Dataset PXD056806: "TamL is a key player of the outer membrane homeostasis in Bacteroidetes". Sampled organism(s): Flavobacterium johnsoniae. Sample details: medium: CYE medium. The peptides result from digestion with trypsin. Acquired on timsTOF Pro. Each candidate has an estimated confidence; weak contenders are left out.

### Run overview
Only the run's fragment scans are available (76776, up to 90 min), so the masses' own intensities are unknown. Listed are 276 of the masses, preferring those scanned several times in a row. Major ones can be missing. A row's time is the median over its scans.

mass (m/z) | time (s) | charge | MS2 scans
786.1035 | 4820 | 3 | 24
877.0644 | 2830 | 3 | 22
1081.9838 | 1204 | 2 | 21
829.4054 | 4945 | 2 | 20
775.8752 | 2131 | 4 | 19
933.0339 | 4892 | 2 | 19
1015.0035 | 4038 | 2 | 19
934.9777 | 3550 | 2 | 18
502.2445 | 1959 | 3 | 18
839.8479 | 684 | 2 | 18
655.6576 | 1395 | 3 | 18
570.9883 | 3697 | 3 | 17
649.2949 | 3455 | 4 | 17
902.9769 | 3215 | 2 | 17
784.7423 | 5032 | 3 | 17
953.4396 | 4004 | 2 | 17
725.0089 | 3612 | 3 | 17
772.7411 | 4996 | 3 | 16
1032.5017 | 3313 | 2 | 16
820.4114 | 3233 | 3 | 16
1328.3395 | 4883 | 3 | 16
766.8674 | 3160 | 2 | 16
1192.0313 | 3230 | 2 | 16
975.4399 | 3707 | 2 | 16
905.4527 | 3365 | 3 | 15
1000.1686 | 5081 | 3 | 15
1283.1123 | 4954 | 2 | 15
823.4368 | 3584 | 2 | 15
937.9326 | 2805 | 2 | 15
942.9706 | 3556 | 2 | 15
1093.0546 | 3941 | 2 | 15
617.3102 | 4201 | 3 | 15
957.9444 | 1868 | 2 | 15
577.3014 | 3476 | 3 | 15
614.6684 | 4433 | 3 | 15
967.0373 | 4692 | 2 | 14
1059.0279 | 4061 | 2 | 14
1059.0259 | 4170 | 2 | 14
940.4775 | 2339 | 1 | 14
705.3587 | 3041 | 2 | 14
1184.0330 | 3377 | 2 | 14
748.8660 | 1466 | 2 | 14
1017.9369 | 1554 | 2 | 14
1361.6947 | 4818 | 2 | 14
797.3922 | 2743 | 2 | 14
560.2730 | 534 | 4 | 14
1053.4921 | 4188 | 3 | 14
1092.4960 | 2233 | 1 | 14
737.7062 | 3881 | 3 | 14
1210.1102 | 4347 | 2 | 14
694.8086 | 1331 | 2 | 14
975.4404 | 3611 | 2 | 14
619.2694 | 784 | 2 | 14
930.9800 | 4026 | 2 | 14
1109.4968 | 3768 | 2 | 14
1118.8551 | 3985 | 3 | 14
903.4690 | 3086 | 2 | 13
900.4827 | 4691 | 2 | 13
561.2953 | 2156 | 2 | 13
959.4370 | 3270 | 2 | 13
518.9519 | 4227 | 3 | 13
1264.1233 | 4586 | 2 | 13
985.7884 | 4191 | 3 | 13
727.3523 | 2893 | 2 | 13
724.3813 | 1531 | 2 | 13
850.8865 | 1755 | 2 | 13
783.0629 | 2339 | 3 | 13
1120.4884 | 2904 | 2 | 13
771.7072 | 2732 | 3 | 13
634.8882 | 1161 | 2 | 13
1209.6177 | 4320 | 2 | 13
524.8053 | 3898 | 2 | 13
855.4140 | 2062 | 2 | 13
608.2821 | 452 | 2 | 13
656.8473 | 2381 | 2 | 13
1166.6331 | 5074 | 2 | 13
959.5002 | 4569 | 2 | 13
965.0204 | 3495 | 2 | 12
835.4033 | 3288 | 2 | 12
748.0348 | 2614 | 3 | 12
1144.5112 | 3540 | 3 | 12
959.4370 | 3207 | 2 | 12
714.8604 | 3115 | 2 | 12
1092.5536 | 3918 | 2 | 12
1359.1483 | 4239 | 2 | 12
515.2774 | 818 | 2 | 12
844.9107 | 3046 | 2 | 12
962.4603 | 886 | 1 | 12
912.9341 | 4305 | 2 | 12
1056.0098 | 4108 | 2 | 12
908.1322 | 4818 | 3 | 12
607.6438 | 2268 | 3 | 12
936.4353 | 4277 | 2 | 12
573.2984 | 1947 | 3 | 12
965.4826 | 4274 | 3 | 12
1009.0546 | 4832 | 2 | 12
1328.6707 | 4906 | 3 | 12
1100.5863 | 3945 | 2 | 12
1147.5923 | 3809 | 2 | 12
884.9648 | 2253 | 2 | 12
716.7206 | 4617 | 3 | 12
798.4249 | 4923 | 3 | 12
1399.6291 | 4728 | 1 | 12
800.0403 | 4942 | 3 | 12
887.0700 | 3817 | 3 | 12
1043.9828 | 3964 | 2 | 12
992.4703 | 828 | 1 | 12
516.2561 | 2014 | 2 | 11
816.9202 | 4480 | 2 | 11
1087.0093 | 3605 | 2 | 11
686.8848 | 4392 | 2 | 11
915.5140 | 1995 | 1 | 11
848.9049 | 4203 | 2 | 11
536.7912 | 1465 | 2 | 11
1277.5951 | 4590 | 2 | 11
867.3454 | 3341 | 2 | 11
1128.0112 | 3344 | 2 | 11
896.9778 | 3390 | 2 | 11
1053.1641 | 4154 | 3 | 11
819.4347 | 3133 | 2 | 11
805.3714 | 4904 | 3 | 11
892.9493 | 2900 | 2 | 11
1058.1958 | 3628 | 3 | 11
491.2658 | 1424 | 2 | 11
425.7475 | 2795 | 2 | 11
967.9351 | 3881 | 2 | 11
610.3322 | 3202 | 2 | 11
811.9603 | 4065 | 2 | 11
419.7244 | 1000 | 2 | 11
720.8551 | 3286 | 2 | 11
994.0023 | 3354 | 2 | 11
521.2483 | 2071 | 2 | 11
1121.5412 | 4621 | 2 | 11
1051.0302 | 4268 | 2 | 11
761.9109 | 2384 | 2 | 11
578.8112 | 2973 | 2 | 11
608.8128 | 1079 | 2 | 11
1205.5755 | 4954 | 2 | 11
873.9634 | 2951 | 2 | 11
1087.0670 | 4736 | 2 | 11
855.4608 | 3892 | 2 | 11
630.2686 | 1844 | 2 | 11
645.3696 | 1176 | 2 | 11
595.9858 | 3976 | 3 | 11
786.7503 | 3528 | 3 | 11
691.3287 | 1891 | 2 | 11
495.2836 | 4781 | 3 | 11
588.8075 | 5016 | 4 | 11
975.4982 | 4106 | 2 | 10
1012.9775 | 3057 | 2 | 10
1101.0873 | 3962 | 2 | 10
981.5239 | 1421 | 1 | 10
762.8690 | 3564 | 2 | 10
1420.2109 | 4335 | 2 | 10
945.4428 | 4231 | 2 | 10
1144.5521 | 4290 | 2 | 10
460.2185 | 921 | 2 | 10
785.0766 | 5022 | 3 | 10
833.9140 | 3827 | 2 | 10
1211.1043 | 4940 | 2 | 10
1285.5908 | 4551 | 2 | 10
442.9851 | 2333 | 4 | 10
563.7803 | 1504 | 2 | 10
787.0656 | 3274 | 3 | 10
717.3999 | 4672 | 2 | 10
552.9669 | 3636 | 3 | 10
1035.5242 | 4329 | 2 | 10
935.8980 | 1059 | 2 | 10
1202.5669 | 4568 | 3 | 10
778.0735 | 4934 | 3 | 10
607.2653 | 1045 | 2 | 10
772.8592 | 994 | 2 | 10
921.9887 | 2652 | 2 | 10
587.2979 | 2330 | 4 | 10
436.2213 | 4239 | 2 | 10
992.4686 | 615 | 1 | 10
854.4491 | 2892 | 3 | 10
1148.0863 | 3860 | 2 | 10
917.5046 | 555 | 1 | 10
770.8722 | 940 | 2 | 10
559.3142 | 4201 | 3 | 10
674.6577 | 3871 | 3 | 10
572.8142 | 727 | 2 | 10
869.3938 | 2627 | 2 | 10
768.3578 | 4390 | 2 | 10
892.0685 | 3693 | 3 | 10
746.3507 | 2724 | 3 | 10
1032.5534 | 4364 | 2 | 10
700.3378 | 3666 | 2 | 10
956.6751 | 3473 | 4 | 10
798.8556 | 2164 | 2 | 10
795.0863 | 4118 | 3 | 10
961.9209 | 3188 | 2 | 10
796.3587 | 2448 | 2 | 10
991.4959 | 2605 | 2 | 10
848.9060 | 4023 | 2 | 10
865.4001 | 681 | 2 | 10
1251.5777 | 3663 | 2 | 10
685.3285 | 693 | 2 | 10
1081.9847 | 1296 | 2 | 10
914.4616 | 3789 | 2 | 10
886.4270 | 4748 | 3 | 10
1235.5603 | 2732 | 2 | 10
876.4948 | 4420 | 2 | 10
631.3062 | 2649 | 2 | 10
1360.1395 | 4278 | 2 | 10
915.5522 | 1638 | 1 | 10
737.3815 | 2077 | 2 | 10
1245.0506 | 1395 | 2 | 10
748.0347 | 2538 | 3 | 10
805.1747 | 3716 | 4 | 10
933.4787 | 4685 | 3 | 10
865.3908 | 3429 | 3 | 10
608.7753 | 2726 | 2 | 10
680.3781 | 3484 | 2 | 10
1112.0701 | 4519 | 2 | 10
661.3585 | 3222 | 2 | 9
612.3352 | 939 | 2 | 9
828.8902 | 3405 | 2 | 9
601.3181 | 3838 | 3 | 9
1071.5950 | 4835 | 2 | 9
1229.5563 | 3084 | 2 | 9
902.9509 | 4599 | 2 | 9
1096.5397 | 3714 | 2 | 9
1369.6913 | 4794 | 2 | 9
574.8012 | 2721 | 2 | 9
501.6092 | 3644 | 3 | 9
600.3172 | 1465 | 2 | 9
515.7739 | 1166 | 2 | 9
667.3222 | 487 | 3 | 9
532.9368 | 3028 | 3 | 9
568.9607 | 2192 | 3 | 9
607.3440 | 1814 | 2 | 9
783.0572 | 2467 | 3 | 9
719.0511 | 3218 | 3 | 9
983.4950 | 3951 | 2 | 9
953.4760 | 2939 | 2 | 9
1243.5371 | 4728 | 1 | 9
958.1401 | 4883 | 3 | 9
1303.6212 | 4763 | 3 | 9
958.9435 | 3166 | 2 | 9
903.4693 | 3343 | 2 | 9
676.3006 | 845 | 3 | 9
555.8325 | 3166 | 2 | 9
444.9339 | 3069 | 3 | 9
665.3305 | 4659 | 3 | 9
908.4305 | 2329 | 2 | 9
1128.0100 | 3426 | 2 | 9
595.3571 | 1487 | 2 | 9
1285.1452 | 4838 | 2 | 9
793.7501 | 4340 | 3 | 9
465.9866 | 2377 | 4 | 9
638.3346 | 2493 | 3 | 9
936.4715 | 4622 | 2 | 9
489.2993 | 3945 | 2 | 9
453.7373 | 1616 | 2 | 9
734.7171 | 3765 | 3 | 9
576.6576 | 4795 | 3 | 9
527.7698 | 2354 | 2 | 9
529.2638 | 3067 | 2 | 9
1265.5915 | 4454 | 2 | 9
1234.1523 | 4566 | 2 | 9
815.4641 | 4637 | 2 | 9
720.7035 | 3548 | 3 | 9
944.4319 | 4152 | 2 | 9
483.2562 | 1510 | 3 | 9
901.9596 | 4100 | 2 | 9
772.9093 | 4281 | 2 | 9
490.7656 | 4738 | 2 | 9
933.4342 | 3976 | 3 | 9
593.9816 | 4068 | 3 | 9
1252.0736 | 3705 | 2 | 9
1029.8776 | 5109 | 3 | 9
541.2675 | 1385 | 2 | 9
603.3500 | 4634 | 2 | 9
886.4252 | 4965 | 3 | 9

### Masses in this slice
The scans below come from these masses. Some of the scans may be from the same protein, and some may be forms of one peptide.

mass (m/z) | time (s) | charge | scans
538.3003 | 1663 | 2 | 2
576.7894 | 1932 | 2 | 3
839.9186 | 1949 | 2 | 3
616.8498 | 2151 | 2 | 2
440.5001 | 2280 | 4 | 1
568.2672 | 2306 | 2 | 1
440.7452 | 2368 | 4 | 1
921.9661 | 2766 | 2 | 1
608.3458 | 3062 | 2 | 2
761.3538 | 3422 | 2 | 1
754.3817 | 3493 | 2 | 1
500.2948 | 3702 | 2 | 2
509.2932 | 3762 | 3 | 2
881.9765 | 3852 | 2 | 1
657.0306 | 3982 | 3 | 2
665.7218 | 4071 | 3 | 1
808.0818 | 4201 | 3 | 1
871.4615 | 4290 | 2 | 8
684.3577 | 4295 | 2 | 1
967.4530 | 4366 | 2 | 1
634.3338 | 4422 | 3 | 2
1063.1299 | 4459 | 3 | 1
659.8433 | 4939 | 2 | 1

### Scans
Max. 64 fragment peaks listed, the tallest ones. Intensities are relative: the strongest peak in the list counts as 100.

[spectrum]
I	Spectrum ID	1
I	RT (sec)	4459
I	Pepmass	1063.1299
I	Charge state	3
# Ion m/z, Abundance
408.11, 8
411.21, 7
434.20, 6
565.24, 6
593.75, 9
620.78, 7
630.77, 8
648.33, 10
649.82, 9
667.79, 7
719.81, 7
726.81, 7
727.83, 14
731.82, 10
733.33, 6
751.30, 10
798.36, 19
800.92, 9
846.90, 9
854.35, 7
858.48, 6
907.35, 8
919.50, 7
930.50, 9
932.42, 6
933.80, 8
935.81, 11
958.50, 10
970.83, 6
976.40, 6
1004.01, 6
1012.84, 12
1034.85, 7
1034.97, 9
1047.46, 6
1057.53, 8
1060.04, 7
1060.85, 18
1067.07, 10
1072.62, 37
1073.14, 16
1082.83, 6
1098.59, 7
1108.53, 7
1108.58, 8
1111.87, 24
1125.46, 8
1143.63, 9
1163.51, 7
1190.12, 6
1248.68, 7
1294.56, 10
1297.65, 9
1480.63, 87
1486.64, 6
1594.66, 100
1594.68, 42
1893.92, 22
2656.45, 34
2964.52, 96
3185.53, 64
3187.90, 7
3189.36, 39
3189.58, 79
Putative IDs: {"SQFAMTGDHTAFWIPGDYDTQEYDYTK": "high, 90%"}
Source protein: Candidate alpha-glucosidase Glycoside hydrolase family 97 (Fjoh_1400, A5FK37)
Ions assigned:
434.20 → b4
565.24 → b5
731.82 → b13-18^2+
1047.46 → y8
1294.56 → b12
1480.63 → b13
1486.64 → y25^2+
1594.66 → y13

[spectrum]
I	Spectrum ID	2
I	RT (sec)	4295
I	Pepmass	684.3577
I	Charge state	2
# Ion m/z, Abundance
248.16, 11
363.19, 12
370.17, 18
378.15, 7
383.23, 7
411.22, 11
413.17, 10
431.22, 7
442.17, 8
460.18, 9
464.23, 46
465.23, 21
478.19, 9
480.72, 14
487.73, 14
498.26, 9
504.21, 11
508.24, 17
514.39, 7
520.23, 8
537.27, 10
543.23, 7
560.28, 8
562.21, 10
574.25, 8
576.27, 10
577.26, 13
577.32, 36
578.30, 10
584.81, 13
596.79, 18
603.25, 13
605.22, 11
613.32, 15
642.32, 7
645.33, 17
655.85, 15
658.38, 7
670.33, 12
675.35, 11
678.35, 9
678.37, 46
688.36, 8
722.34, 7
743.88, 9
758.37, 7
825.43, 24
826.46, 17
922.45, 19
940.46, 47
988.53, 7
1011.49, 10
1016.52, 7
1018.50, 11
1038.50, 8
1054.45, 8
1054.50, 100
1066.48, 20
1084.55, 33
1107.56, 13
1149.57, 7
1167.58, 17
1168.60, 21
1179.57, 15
Putative IDs: {"SLLNDFTITDTK": "very high, 99%"}
Source protein: Candidate alpha-glucosidase Glycoside hydrolase family 97 (Fjoh_1400, A5FK37)
Ions assigned:
248.16 → y2
411.22 → b4-17
464.23 → y4
478.19 → NDFT internal
577.32 → y5
675.35 → precursor-18^2+
678.37 → y6
825.43 → y7
922.45 → y8-18
940.46 → y8
1054.50 → y9
1149.57 → y10-18
1167.58 → y10

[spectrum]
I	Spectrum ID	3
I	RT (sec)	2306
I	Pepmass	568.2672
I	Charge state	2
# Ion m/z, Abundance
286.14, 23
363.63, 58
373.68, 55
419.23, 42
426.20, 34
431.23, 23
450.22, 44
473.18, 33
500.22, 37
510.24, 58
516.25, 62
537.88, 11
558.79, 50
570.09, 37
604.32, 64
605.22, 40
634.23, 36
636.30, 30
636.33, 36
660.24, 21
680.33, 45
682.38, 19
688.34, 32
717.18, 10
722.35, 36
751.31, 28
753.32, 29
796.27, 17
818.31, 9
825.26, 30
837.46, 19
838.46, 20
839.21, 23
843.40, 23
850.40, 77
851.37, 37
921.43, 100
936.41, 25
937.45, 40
Putative IDs: {"DVAVDWSESK": "very high, 99%"}
Source protein: Candidate alpha-glucosidase Glycoside hydrolase family 97 (Fjoh_1400, A5FK37)
Ions assigned:
286.14 → b3
450.22 → y4
636.30 → y5
751.31 → y6
850.40 → y7
921.43 → y8

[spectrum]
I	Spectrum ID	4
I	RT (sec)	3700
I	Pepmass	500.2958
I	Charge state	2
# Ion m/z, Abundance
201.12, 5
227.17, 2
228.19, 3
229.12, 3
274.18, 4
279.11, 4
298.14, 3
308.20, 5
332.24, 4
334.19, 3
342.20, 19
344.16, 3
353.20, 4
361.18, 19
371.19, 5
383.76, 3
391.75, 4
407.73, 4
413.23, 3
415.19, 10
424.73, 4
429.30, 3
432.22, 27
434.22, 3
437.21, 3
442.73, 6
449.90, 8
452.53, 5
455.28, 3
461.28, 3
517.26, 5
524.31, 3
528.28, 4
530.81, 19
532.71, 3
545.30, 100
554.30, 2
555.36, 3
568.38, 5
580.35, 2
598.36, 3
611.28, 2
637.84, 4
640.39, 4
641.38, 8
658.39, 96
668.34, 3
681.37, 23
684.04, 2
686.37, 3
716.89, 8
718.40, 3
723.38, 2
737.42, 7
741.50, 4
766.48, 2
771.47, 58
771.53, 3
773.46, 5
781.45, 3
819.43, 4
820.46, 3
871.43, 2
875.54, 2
Putative IDs: {"DIIILAEGR": "very high, 99%"}
Source protein: Adenosylhomocysteinase (ahcY, A5FJK3)
Ions assigned:
201.12 → a2
227.17 → II internal
229.12 → b2
342.20 → b3
344.16 → y3-17
361.18 → y3
371.19 → LAEG internal
415.19 → y4-17
432.22 → y4
455.28 → b4
528.28 → y5-17
545.30 → y5
568.38 → b5
658.39 → y6
771.47 → y7

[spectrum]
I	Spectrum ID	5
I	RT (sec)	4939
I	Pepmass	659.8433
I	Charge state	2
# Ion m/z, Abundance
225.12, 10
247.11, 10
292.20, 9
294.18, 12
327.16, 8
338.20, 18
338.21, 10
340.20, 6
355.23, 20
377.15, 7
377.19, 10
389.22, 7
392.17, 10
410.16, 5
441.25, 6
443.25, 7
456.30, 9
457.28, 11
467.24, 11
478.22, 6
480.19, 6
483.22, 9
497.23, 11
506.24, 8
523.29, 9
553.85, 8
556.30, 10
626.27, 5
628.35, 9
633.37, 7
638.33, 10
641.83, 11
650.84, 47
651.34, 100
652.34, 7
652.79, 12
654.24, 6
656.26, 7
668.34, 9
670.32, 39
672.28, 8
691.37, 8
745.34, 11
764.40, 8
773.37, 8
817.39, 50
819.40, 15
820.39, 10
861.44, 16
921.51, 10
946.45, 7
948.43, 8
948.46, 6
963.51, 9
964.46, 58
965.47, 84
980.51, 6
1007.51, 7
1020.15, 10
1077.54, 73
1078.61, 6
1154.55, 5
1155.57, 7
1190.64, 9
Putative IDs: {"QLLFFDNFFK": "very high, 99%"}
Source protein: S-formylglutathione hydrolase FrmB (SAMN05444388_102370, A0A1M5J3D3)
Ions assigned:
225.12 → b2-17
294.18 → y2
338.20 → b3-17
355.23 → b3
377.15 → FDN internal
441.25 → y3
650.84 → precursor-18^2+
651.34 → precursor-17^2+
670.32 → y5
764.40 → b6
817.39 → y6
946.45 → y7-18
964.46 → y7
1007.51 → b8-18
1077.54 → y8
1154.55 → b9-18
1155.57 → b9-17
1190.64 → y9

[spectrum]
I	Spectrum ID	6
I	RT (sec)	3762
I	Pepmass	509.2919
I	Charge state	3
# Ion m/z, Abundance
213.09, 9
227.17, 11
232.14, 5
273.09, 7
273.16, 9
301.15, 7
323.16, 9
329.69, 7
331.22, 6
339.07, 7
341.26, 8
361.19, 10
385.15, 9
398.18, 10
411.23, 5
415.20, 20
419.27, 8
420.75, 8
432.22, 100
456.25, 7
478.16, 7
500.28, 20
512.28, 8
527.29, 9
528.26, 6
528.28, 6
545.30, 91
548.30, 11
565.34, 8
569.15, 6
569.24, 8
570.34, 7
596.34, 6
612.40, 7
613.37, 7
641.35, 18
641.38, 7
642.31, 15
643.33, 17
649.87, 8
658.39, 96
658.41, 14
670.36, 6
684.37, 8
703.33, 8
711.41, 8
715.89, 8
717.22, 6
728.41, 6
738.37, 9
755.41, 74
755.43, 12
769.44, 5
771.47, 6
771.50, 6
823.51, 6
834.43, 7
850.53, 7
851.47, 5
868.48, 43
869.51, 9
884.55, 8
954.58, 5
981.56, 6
Compared with scan 4, this peptide measures about 526.28 Da heavier. Shared peaks include scan 4's y3, y4, y5, y6 and y7. Moved by the same mass: that scan's b2 to 755.41 (b7 here), b3 to 868.48 (b8 here), b4 to 981.56 (b9 here).
Putative IDs: {"NINGKDIIILAEGR": "very high, 99%"}
Source protein: Adenosylhomocysteinase (ahcY, A5FJK3)
Ions assigned:
227.17 → II internal
273.16 → y5^2+
301.15 → GKD internal
329.69 → y6^2+
361.19 → y3
415.20 → y4-17
432.22 → y4
527.29 → b5
528.28 → y5-17
545.30 → y5
641.35 → y6-17
642.31 → b6
649.87 → y12^2+
658.39 → y6
738.37 → b7-17
755.41 → b7
771.47 → y7
851.47 → b8-17
868.48 → b8
884.55 → y8
981.56 → b9

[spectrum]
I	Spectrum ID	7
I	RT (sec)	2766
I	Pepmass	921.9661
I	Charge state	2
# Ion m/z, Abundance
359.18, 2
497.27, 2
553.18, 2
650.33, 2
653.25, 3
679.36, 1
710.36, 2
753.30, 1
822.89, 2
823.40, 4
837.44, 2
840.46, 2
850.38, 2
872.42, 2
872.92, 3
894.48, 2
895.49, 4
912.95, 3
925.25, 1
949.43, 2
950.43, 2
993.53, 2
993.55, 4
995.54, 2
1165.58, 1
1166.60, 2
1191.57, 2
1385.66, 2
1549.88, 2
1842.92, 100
Putative IDs: {"VVVC(cam)GYGDVGKGTAASFR": "high, 90%"}
Source protein: Adenosylhomocysteinase (ahcY, A5FJK3)
Ions assigned:
497.27 → y10^2+
822.89 → y16^2+
837.44 → y8
850.38 → b8
872.42 → y17^2+
872.92 → y17^2+ 13C
894.48 → y9
912.95 → precursor-18^2+
949.43 → b9
950.43 → b9 13C
993.55 → y10
1165.58 → y12
1191.57 → b12
1385.66 → y14

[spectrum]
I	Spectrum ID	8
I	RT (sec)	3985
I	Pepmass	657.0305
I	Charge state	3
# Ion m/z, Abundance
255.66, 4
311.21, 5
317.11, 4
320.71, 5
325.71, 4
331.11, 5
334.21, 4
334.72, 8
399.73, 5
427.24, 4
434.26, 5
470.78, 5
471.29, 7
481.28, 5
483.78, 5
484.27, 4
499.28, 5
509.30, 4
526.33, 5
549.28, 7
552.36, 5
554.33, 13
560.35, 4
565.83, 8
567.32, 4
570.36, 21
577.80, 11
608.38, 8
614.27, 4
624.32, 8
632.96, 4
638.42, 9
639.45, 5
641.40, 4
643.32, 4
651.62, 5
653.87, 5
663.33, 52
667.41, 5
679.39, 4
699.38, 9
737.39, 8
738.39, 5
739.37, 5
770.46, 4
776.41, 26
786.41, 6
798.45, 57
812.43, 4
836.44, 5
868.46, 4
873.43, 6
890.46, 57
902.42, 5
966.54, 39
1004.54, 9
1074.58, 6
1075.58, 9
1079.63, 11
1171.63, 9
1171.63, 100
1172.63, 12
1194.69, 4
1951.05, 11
Putative IDs: {"VKAGTLPMPAININDSVTK": "very high, 99%"}
Source protein: Adenosylhomocysteinase (ahcY, A5FJK3)
Ions assigned:
317.11 → NDS internal
334.21 → b7^2+
399.73 → b8^2+
434.26 → y4
483.78 → b10^2+
549.28 → y5
552.36 → b6-18
570.36 → b6
577.80 → y11-17^2+
624.32 → PMPAIN internal
643.32 → y12-17^2+
653.87 → b13^2+
663.33 → y6
667.41 → b7
770.46 → a8
776.41 → y7
798.45 → b8
873.43 → y8-17
890.46 → y8
966.54 → b10
1074.58 → y10
1079.63 → b11
1171.63 → y11
1172.63 → y11 13C

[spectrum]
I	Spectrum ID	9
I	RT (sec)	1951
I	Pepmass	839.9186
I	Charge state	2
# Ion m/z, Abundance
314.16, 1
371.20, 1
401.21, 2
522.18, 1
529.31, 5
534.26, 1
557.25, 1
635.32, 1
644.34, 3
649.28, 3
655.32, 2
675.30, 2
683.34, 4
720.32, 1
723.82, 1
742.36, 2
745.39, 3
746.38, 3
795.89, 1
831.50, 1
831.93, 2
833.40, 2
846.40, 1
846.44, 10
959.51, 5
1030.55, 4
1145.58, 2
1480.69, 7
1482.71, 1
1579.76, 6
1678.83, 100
Putative IDs: no confident match

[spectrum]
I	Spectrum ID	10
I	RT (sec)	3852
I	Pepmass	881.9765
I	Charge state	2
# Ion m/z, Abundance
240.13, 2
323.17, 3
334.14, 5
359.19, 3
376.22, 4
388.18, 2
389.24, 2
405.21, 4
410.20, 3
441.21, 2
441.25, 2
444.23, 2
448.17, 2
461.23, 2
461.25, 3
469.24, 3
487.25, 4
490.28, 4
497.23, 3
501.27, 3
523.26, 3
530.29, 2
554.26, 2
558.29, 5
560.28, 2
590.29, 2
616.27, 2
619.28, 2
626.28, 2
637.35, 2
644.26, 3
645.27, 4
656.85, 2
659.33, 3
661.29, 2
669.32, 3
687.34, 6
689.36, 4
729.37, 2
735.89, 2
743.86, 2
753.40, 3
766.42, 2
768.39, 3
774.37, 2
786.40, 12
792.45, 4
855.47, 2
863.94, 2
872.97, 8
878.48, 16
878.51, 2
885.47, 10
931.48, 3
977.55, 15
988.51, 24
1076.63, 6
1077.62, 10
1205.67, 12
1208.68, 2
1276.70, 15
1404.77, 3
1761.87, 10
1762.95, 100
Putative IDs: {"VGTTQAEVVSSTLTEIK": "very high, 99%"}
Source protein: IPT/TIG domain-containing protein (SAMN05444388_102527, A0A1M5JIB8)
Ions assigned:
240.13 → b3-18
359.19 → b4
388.18 → GTTQ internal
389.24 → y3
469.24 → b5-18
487.25 → b5
490.28 → y4
530.29 → y10-17^2+
558.29 → b6
669.32 → b7-18
687.34 → b7
753.40 → y14^2+
768.39 → b8-18
786.40 → b8
872.97 → precursor-18^2+
878.48 → y8
885.47 → b9
977.55 → y9
1076.63 → y10
1205.67 → y11
1276.70 → y12
1404.77 → y13
1762.95 → precursor
Looks chimeric with: FADVNNIGLEVETNAR (2+, m/z 881.44): y4 461.25, y5 590.29, b6 661.29, y6 689.36, b7 774.37, y8 931.48, y9 988.51

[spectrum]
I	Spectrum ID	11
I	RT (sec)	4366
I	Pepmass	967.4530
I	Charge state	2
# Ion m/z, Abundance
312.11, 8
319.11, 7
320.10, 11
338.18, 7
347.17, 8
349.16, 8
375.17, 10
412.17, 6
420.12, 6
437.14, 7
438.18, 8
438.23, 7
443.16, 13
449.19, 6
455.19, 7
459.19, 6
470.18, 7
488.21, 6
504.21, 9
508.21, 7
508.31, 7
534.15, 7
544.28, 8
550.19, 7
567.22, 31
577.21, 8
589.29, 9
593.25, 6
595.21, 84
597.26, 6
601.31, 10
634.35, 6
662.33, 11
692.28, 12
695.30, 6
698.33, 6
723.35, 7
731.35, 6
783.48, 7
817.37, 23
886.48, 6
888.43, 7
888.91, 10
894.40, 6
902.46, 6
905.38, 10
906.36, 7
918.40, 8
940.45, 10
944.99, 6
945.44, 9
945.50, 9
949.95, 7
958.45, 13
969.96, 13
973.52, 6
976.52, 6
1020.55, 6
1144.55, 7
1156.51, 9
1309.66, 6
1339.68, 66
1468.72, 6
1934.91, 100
Putative IDs: {"ASC(cam)FEPVNVLSEYQYK": "very high, 99%"}
Source protein: Alpha-2-macroglobulin domain protein (Fjoh_0415, A5FMW7)
Ions assigned:
319.11 → b3
438.23 → y3
455.19 → YQY internal
567.22 → a5
577.21 → b5-18
595.21 → b5
692.28 → b6
817.37 → y6
888.43 → y14^2+
905.38 → b8
958.45 → precursor-18^2+
1339.68 → y11
1468.72 → y12

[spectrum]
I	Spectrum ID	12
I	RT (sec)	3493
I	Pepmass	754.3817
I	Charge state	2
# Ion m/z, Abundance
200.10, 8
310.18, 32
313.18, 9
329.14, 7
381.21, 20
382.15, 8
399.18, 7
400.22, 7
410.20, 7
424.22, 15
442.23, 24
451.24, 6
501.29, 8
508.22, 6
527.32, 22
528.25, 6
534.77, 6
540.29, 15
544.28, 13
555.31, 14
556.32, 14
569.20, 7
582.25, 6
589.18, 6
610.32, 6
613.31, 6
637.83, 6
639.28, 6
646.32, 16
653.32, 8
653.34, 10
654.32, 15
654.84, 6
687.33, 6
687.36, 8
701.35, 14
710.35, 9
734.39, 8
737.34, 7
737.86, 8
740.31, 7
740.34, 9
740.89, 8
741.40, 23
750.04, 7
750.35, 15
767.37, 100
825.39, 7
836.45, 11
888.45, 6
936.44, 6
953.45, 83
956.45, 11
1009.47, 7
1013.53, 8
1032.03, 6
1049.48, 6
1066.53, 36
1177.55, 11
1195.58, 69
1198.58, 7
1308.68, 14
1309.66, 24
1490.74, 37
Putative IDs: {"AQIELWNNSAAYK": "very high, 99%"}
Source protein: Adenosylhomocysteinase (ahcY, A5FJK3)
Ions assigned:
200.10 → b2
310.18 → y2
313.18 → b3
381.21 → y3
424.22 → b4-18
442.23 → b4
527.32 → a5
555.31 → b5
646.32 → y11-17^2+
653.32 → y6
654.84 → y11^2+
710.35 → y12-17^2+
741.40 → b6
750.35 → y7-17
767.37 → y7
953.45 → y8
1066.53 → y9
1177.55 → y10-18
1195.58 → y10
1198.58 → b11
1308.68 → y11

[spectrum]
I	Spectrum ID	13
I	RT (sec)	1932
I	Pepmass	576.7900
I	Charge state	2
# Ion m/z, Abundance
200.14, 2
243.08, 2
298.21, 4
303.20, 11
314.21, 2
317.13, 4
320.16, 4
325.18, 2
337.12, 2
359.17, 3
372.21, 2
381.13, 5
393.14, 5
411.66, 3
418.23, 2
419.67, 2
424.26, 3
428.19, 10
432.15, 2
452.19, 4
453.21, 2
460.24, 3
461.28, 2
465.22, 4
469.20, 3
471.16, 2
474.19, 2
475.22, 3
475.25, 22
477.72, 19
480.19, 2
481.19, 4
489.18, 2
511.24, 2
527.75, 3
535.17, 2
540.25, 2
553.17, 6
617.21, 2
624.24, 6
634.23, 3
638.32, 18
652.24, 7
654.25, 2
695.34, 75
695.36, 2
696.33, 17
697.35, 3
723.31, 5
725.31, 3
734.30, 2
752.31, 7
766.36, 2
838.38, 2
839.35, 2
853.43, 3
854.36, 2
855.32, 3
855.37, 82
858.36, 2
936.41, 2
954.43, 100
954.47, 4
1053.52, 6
Putative IDs: {"VVVC(cam)GYGDVGK": "very high, 99%"}
Source protein: Adenosylhomocysteinase (ahcY, A5FJK3)
Ions assigned:
298.21 → b3
303.20 → y3
317.13 → VC(cam)G internal
381.13 → C(cam)GY internal
393.14 → GYGD internal
418.23 → y4
419.67 → y8-17^2+
428.19 → y8^2+
469.20 → y9-17^2+
475.25 → y5
477.72 → y9^2+
638.32 → y6
695.34 → y7
855.37 → y8
954.43 → y9

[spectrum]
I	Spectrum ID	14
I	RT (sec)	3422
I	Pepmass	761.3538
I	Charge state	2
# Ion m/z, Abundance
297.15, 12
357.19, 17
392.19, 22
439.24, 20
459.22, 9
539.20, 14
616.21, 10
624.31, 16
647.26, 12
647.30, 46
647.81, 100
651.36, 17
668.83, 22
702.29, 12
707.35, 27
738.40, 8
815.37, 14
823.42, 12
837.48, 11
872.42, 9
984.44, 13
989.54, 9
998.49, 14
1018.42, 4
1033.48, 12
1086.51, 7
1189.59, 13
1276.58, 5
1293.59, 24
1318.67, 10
Putative IDs: {"LDPYYYNSVMTR": "high, 90%"}
Source protein: Alpha-2-macroglobulin domain protein (Fjoh_0415, A5FMW7)
Ions assigned:
647.30 → y10^2+
707.35 → y6
815.37 → b6
1033.48 → y8
1276.58 → y10-17
1293.59 → y10

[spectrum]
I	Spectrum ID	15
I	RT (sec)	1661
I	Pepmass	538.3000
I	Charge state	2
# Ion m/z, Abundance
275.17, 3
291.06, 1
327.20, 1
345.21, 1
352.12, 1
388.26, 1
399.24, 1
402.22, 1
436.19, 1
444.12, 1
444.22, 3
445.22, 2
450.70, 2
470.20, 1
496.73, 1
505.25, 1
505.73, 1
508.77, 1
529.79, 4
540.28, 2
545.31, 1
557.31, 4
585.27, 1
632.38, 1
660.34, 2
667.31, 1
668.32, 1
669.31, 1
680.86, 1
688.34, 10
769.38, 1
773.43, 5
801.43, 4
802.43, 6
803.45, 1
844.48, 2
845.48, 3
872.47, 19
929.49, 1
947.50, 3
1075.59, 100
Putative IDs: {"RATDLMLAGK": "very high, 99%"}
Source protein: Adenosylhomocysteinase (ahcY, A5FJK3)
Ions assigned:
275.17 → y3
388.26 → y4
444.22 → b4
529.79 → precursor-17^2+
540.28 → b5-17
557.31 → b5
632.38 → y6
688.34 → b6
801.43 → b7
844.48 → a8
872.47 → b8
929.49 → b9
1075.59 → precursor

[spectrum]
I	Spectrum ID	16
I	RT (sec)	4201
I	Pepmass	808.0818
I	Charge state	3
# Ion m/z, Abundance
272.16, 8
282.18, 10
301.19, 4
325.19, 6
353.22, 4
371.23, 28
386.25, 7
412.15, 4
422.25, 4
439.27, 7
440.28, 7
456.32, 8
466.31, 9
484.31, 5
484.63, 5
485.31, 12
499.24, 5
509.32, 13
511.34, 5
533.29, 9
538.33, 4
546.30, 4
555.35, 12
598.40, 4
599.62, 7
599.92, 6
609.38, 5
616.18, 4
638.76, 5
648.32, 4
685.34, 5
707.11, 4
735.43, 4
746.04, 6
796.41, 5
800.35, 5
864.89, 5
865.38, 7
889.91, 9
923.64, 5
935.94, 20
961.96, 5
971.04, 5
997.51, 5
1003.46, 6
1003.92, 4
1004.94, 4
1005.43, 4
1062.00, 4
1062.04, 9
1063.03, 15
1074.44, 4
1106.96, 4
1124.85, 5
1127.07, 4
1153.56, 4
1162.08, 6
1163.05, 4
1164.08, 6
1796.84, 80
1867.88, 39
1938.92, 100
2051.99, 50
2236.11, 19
Putative IDs: {"VSLALAAPSVMKEESNFDEGTVK": "high, 90%"}
Source protein: Alpha-2-macroglobulin domain protein (Fjoh_0415, A5FMW7)
Ions assigned:
272.16 → SLA internal
282.18 → b3-18
353.22 → b4-18
371.23 → b4
466.31 → b5-18
484.31 → b5
533.29 → y5
555.35 → b6
648.32 → y6
746.04 → y21^3+
889.91 → y16-18^2+
1062.00 → y20^2+
1153.56 → y22-17^2+
1162.08 → y22^2+
1796.84 → y16
1867.88 → y17
1938.92 → y18
2051.99 → y19
2236.11 → y21

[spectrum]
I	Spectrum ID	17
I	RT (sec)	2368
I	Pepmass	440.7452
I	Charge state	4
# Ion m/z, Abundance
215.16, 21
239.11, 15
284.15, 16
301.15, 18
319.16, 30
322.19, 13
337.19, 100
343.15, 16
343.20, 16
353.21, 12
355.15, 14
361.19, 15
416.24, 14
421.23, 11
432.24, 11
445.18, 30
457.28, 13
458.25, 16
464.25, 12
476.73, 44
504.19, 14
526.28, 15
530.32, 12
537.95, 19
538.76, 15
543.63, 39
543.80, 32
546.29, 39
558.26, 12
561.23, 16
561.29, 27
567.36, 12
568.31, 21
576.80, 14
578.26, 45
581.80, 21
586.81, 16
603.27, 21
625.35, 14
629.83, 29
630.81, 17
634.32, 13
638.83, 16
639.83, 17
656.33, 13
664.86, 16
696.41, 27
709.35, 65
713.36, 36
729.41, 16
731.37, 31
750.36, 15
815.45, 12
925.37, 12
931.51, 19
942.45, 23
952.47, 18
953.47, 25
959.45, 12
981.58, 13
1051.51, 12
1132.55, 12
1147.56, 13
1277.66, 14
Putative IDs: {"IEIKPQVDKYNIN(deam)GK": "high, 95%"}
Source protein: Adenosylhomocysteinase (ahcY, A5FJK3)
Ions assigned:
301.15 → y3-18
319.16 → y3
343.20 → VDK internal
432.24 → y4
476.73 → y8^2+
526.28 → y9^2+
546.29 → y5
568.31 → PQVDK internal
581.80 → y10-17^2+
629.83 → y11-18^2+
638.83 → y11^2+
664.86 → b11^2+
709.35 → y6
731.37 → PQVDKY internal
952.47 → y8

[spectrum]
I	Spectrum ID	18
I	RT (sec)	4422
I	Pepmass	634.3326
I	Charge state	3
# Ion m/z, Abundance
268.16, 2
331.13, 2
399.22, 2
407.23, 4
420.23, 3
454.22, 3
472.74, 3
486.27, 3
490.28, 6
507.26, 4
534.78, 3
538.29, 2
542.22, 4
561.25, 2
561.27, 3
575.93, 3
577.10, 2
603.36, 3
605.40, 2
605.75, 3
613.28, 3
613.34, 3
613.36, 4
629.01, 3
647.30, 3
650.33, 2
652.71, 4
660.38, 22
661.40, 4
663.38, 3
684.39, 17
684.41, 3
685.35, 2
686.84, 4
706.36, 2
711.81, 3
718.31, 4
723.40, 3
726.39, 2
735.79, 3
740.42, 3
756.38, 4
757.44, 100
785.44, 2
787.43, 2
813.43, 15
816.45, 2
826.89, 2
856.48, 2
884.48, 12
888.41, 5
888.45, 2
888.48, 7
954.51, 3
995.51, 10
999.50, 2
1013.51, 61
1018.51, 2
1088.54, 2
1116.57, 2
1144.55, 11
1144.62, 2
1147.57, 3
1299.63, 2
Putative IDs: {"KEIELAEAEMPGLMALR": "very high, 99%"}
Source protein: Adenosylhomocysteinase (ahcY, A5FJK3)
Ions assigned:
407.23 → b7^2+
490.28 → y4
507.26 → b9^2+
603.36 → y5
613.36 → b5
660.38 → y6
684.39 → b6
706.36 → b13^2+
740.42 → y7-17
757.44 → y7
785.44 → a7
813.43 → b7
884.48 → b8
888.48 → y8
995.51 → b9-18
999.50 → y9-18
1013.51 → b9
1144.55 → b10

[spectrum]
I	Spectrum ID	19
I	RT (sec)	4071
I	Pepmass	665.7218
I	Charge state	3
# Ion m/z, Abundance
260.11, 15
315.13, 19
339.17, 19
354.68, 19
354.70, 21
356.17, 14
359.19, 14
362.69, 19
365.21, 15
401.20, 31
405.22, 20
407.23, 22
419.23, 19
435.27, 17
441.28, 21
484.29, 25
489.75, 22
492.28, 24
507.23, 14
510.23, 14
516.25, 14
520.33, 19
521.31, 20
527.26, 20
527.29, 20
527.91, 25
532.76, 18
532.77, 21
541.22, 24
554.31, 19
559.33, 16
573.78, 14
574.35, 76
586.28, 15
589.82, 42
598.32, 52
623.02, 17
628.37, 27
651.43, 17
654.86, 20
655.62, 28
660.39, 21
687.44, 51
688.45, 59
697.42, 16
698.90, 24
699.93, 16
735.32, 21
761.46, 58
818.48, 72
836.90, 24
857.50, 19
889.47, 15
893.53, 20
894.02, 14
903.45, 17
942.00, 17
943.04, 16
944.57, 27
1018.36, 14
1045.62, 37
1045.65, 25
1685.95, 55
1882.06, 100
Putative IDs: {"IPVSTTHTITGSIIGVGLTK": "high, 90%"}
Source protein: Phosphate transporter (BKM63_13845, A0A1J7BSC0)
Ions assigned:
359.19 → ITGS internal
419.23 → b8^2+
435.27 → y9-18^2+
574.35 → y6
598.32 → b12^2+
654.86 → b13^2+
687.44 → y7
698.90 → y14^2+
944.57 → y10
1045.62 → y11
1685.95 → y17
1882.06 → y19

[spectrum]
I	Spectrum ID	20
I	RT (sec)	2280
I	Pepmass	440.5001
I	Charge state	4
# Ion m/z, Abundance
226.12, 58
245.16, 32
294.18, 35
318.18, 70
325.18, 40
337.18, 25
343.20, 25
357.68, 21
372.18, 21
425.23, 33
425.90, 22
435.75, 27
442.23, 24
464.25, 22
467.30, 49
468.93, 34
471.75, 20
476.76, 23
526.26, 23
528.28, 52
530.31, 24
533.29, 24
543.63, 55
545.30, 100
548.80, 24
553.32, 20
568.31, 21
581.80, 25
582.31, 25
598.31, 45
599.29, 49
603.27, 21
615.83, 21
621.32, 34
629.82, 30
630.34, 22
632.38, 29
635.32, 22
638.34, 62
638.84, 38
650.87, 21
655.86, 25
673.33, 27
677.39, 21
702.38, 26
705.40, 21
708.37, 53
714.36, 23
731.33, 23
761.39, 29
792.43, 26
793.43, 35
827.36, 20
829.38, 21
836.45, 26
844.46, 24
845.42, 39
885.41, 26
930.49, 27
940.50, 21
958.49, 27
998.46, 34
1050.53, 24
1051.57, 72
Against scan 17, this peptide measures about 0.98 Da lighter. Shifted by that mass, divided by the ion's charge: that scan's y3 to 318.18, y5 to 545.30, y6 to 708.37, y11^2+ to 638.34.
Putative IDs: {"IEIKPQVDKYNINGK": "high, 90%"}
Source protein: Adenosylhomocysteinase (ahcY, A5FJK3)
Ions assigned:
318.18 → y3
325.18 → PQV internal
343.20 → VDK internal
425.90 → y11^3+
528.28 → y5-17
545.30 → y5
629.82 → y11-17^2+
638.34 → y11^2+
655.86 → b11-18^2+
702.38 → y12^2+
708.37 → y6
836.45 → y7

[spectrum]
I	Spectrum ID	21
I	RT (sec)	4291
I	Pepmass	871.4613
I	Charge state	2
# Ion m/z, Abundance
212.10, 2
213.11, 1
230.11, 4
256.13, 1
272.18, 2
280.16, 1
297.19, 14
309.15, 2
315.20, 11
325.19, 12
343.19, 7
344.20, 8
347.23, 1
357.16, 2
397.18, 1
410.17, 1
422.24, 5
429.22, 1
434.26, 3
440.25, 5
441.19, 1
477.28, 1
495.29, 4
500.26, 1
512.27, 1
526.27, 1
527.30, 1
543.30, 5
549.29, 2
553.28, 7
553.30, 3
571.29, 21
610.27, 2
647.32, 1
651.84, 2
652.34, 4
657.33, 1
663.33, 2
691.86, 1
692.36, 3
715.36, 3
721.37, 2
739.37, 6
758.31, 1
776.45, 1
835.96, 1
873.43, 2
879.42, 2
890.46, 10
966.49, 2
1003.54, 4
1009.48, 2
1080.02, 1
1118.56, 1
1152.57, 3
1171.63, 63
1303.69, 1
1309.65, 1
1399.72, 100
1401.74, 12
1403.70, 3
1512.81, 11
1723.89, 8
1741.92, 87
Relative to scan 8, this peptide measures about 227.16 Da lighter. Recurring here: that scan's y4, y5, y6, y8 and y11. Moved by the same mass: that scan's b7 to 440.25 (b5 here), b8 to 571.29 (b6 here), b10 to 739.37 (b8 here).
Putative IDs: {"AGTLPMPAININDSVTK": "very high, 99%"}
Source protein: Adenosylhomocysteinase (ahcY, A5FJK3)
Ions assigned:
212.10 → b3-18
230.11 → b3
325.19 → b4-18
347.23 → y3
422.24 → b5-18
434.26 → y4
440.25 → b5
543.30 → a6
549.29 → y5
553.28 → b6-18
571.29 → b6
651.84 → y12^2+
663.33 → y6
721.37 → b8-18
739.37 → b8
873.43 → y8-17
890.46 → y8
1003.54 → y9
1171.63 → y11
1399.72 → y13
1512.81 → y14
1741.92 → precursor

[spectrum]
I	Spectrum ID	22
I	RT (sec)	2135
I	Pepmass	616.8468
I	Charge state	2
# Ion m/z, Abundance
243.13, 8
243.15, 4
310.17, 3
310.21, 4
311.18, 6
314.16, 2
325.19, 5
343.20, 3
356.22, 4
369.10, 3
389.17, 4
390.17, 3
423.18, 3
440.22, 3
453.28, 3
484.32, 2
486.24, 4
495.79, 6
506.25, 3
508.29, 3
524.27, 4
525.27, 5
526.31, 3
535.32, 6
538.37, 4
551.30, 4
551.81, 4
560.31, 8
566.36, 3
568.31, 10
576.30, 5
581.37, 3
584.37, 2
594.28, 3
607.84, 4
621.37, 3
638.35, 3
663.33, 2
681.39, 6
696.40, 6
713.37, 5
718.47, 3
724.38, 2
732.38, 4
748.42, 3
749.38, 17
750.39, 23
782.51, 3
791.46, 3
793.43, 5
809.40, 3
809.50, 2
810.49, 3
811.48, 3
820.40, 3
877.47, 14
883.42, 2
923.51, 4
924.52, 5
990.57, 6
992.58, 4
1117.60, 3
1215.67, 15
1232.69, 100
Putative IDs: {"IEIKPQVDKY": "very high, 99%"}
Source protein: Adenosylhomocysteinase (ahcY, A5FJK3)
Ions assigned:
243.13 → b2
310.17 → y2
325.19 → PQV internal
343.20 → VDK internal
356.22 → b3
453.28 → KPQV internal
484.32 → b4
495.79 → y8^2+
506.25 → y4-18
524.27 → y4
526.31 → b9^2+
551.30 → y9-18^2+
551.81 → y9-18^2+ 13C
560.31 → y9^2+
568.31 → PQVDK internal
581.37 → b5
607.84 → precursor-18^2+
749.38 → y6
791.46 → b7-17
877.47 → y7
923.51 → b8
990.57 → y8
1232.69 → precursor

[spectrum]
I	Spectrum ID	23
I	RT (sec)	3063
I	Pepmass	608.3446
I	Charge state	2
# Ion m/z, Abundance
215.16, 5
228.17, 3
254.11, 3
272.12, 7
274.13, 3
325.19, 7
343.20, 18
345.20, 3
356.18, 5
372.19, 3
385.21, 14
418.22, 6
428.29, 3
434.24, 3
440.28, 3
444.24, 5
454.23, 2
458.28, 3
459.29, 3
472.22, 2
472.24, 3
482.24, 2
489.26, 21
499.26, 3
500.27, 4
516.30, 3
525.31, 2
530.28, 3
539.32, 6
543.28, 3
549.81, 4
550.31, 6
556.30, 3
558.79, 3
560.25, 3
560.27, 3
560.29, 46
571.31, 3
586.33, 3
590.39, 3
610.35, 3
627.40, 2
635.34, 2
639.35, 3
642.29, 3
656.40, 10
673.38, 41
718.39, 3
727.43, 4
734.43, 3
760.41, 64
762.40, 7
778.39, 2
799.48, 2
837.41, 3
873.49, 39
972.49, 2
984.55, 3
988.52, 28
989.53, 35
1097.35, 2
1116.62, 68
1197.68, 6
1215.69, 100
Putative IDs: {"VKDISLAAWGR": "very high, 99%"}
Source protein: Adenosylhomocysteinase (ahcY, A5FJK3)
Ions assigned:
228.17 → b2
325.19 → b3-18
343.20 → b3
418.22 → y3
472.22 → y4-17
489.26 → y4
525.31 → b5-18
549.81 → y10-18^2+
550.31 → y10-17^2+
560.29 → y5
656.40 → b6
673.38 → y6
727.43 → b7
760.41 → y7
873.49 → y8
984.55 → b9
988.52 → y9
989.53 → y9 13C
1116.62 → y10
1215.69 → precursor

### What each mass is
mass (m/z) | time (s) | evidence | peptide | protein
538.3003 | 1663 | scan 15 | RATDLMLAGK | ahcY
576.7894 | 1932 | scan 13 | VVVC(cam)GYGDVGK | ahcY
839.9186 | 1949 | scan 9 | unknown | -
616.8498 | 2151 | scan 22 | IEIKPQVDKY | ahcY
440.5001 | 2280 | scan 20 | IEIKPQVDKYNINGK | ahcY
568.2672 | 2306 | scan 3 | DVAVDWSESK | Candidate alpha-glucosidase Glycoside hydrolase family 97 (A5FK37)
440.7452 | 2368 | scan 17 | IEIKPQVDKYNIN(deam)GK | ahcY
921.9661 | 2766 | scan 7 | VVVC(cam)GYGDVGKGTAASFR | ahcY
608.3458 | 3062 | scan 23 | VKDISLAAWGR | ahcY
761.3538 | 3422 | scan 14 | LDPYYYNSVMTR | Alpha-2-macroglobulin domain protein (A5FMW7)
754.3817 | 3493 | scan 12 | AQIELWNNSAAYK | ahcY
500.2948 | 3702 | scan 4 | DIIILAEGR | ahcY
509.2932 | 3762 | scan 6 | NINGKDIIILAEGR | ahcY
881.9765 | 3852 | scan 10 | VGTTQAEVVSSTLTEIK | IPT/TIG domain-containing protein (A0A1M5JIB8)
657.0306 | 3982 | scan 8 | VKAGTLPMPAININDSVTK | ahcY
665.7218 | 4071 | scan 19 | IPVSTTHTITGSIIGVGLTK | Phosphate transporter (A0A1J7BSC0)
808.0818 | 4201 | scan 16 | VSLALAAPSVMKEESNFDEGTVK | Alpha-2-macroglobulin domain protein (A5FMW7)
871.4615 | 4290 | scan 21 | AGTLPMPAININDSVTK | ahcY
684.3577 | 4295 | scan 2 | SLLNDFTITDTK | Candidate alpha-glucosidase Glycoside hydrolase family 97 (A5FK37)
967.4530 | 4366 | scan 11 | ASC(cam)FEPVNVLSEYQYK | Alpha-2-macroglobulin domain protein (A5FMW7)
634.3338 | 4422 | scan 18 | KEIELAEAEMPGLMALR | ahcY
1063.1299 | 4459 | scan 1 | SQFAMTGDHTAFWIPGDYDTQEYDYTK | Candidate alpha-glucosidase Glycoside hydrolase family 97 (A5FK37)
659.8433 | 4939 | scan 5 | QLLFFDNFFK | S-formylglutathione hydrolase FrmB (A0A1M5J3D3)

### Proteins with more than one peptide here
- Scans 1, 2 and 3: 3 peptides of Candidate alpha-glucosidase Glycoside hydrolase family 97 (Fjoh_1400, A5FK37). These scans cover residues 69-80, 151-177 and 596-605 of its 704 residues.
- Scans 4, 6, 7, 8, 12, 13, 15, 17, 18, 20, 21, 22 and 23: 12 peptides of Adenosylhomocysteinase (ahcY, A5FJK3). These scans cover residues 13-40, 174-192, 211-220, 222-239, 326-349 and 374-386 of its 438 residues.
- Scans 11, 14 and 16: 3 peptides of Alpha-2-macroglobulin domain protein (Fjoh_0415, A5FMW7). These scans cover residues 1119-1130, 1205-1227 and 2002-2017 of its 2084 residues.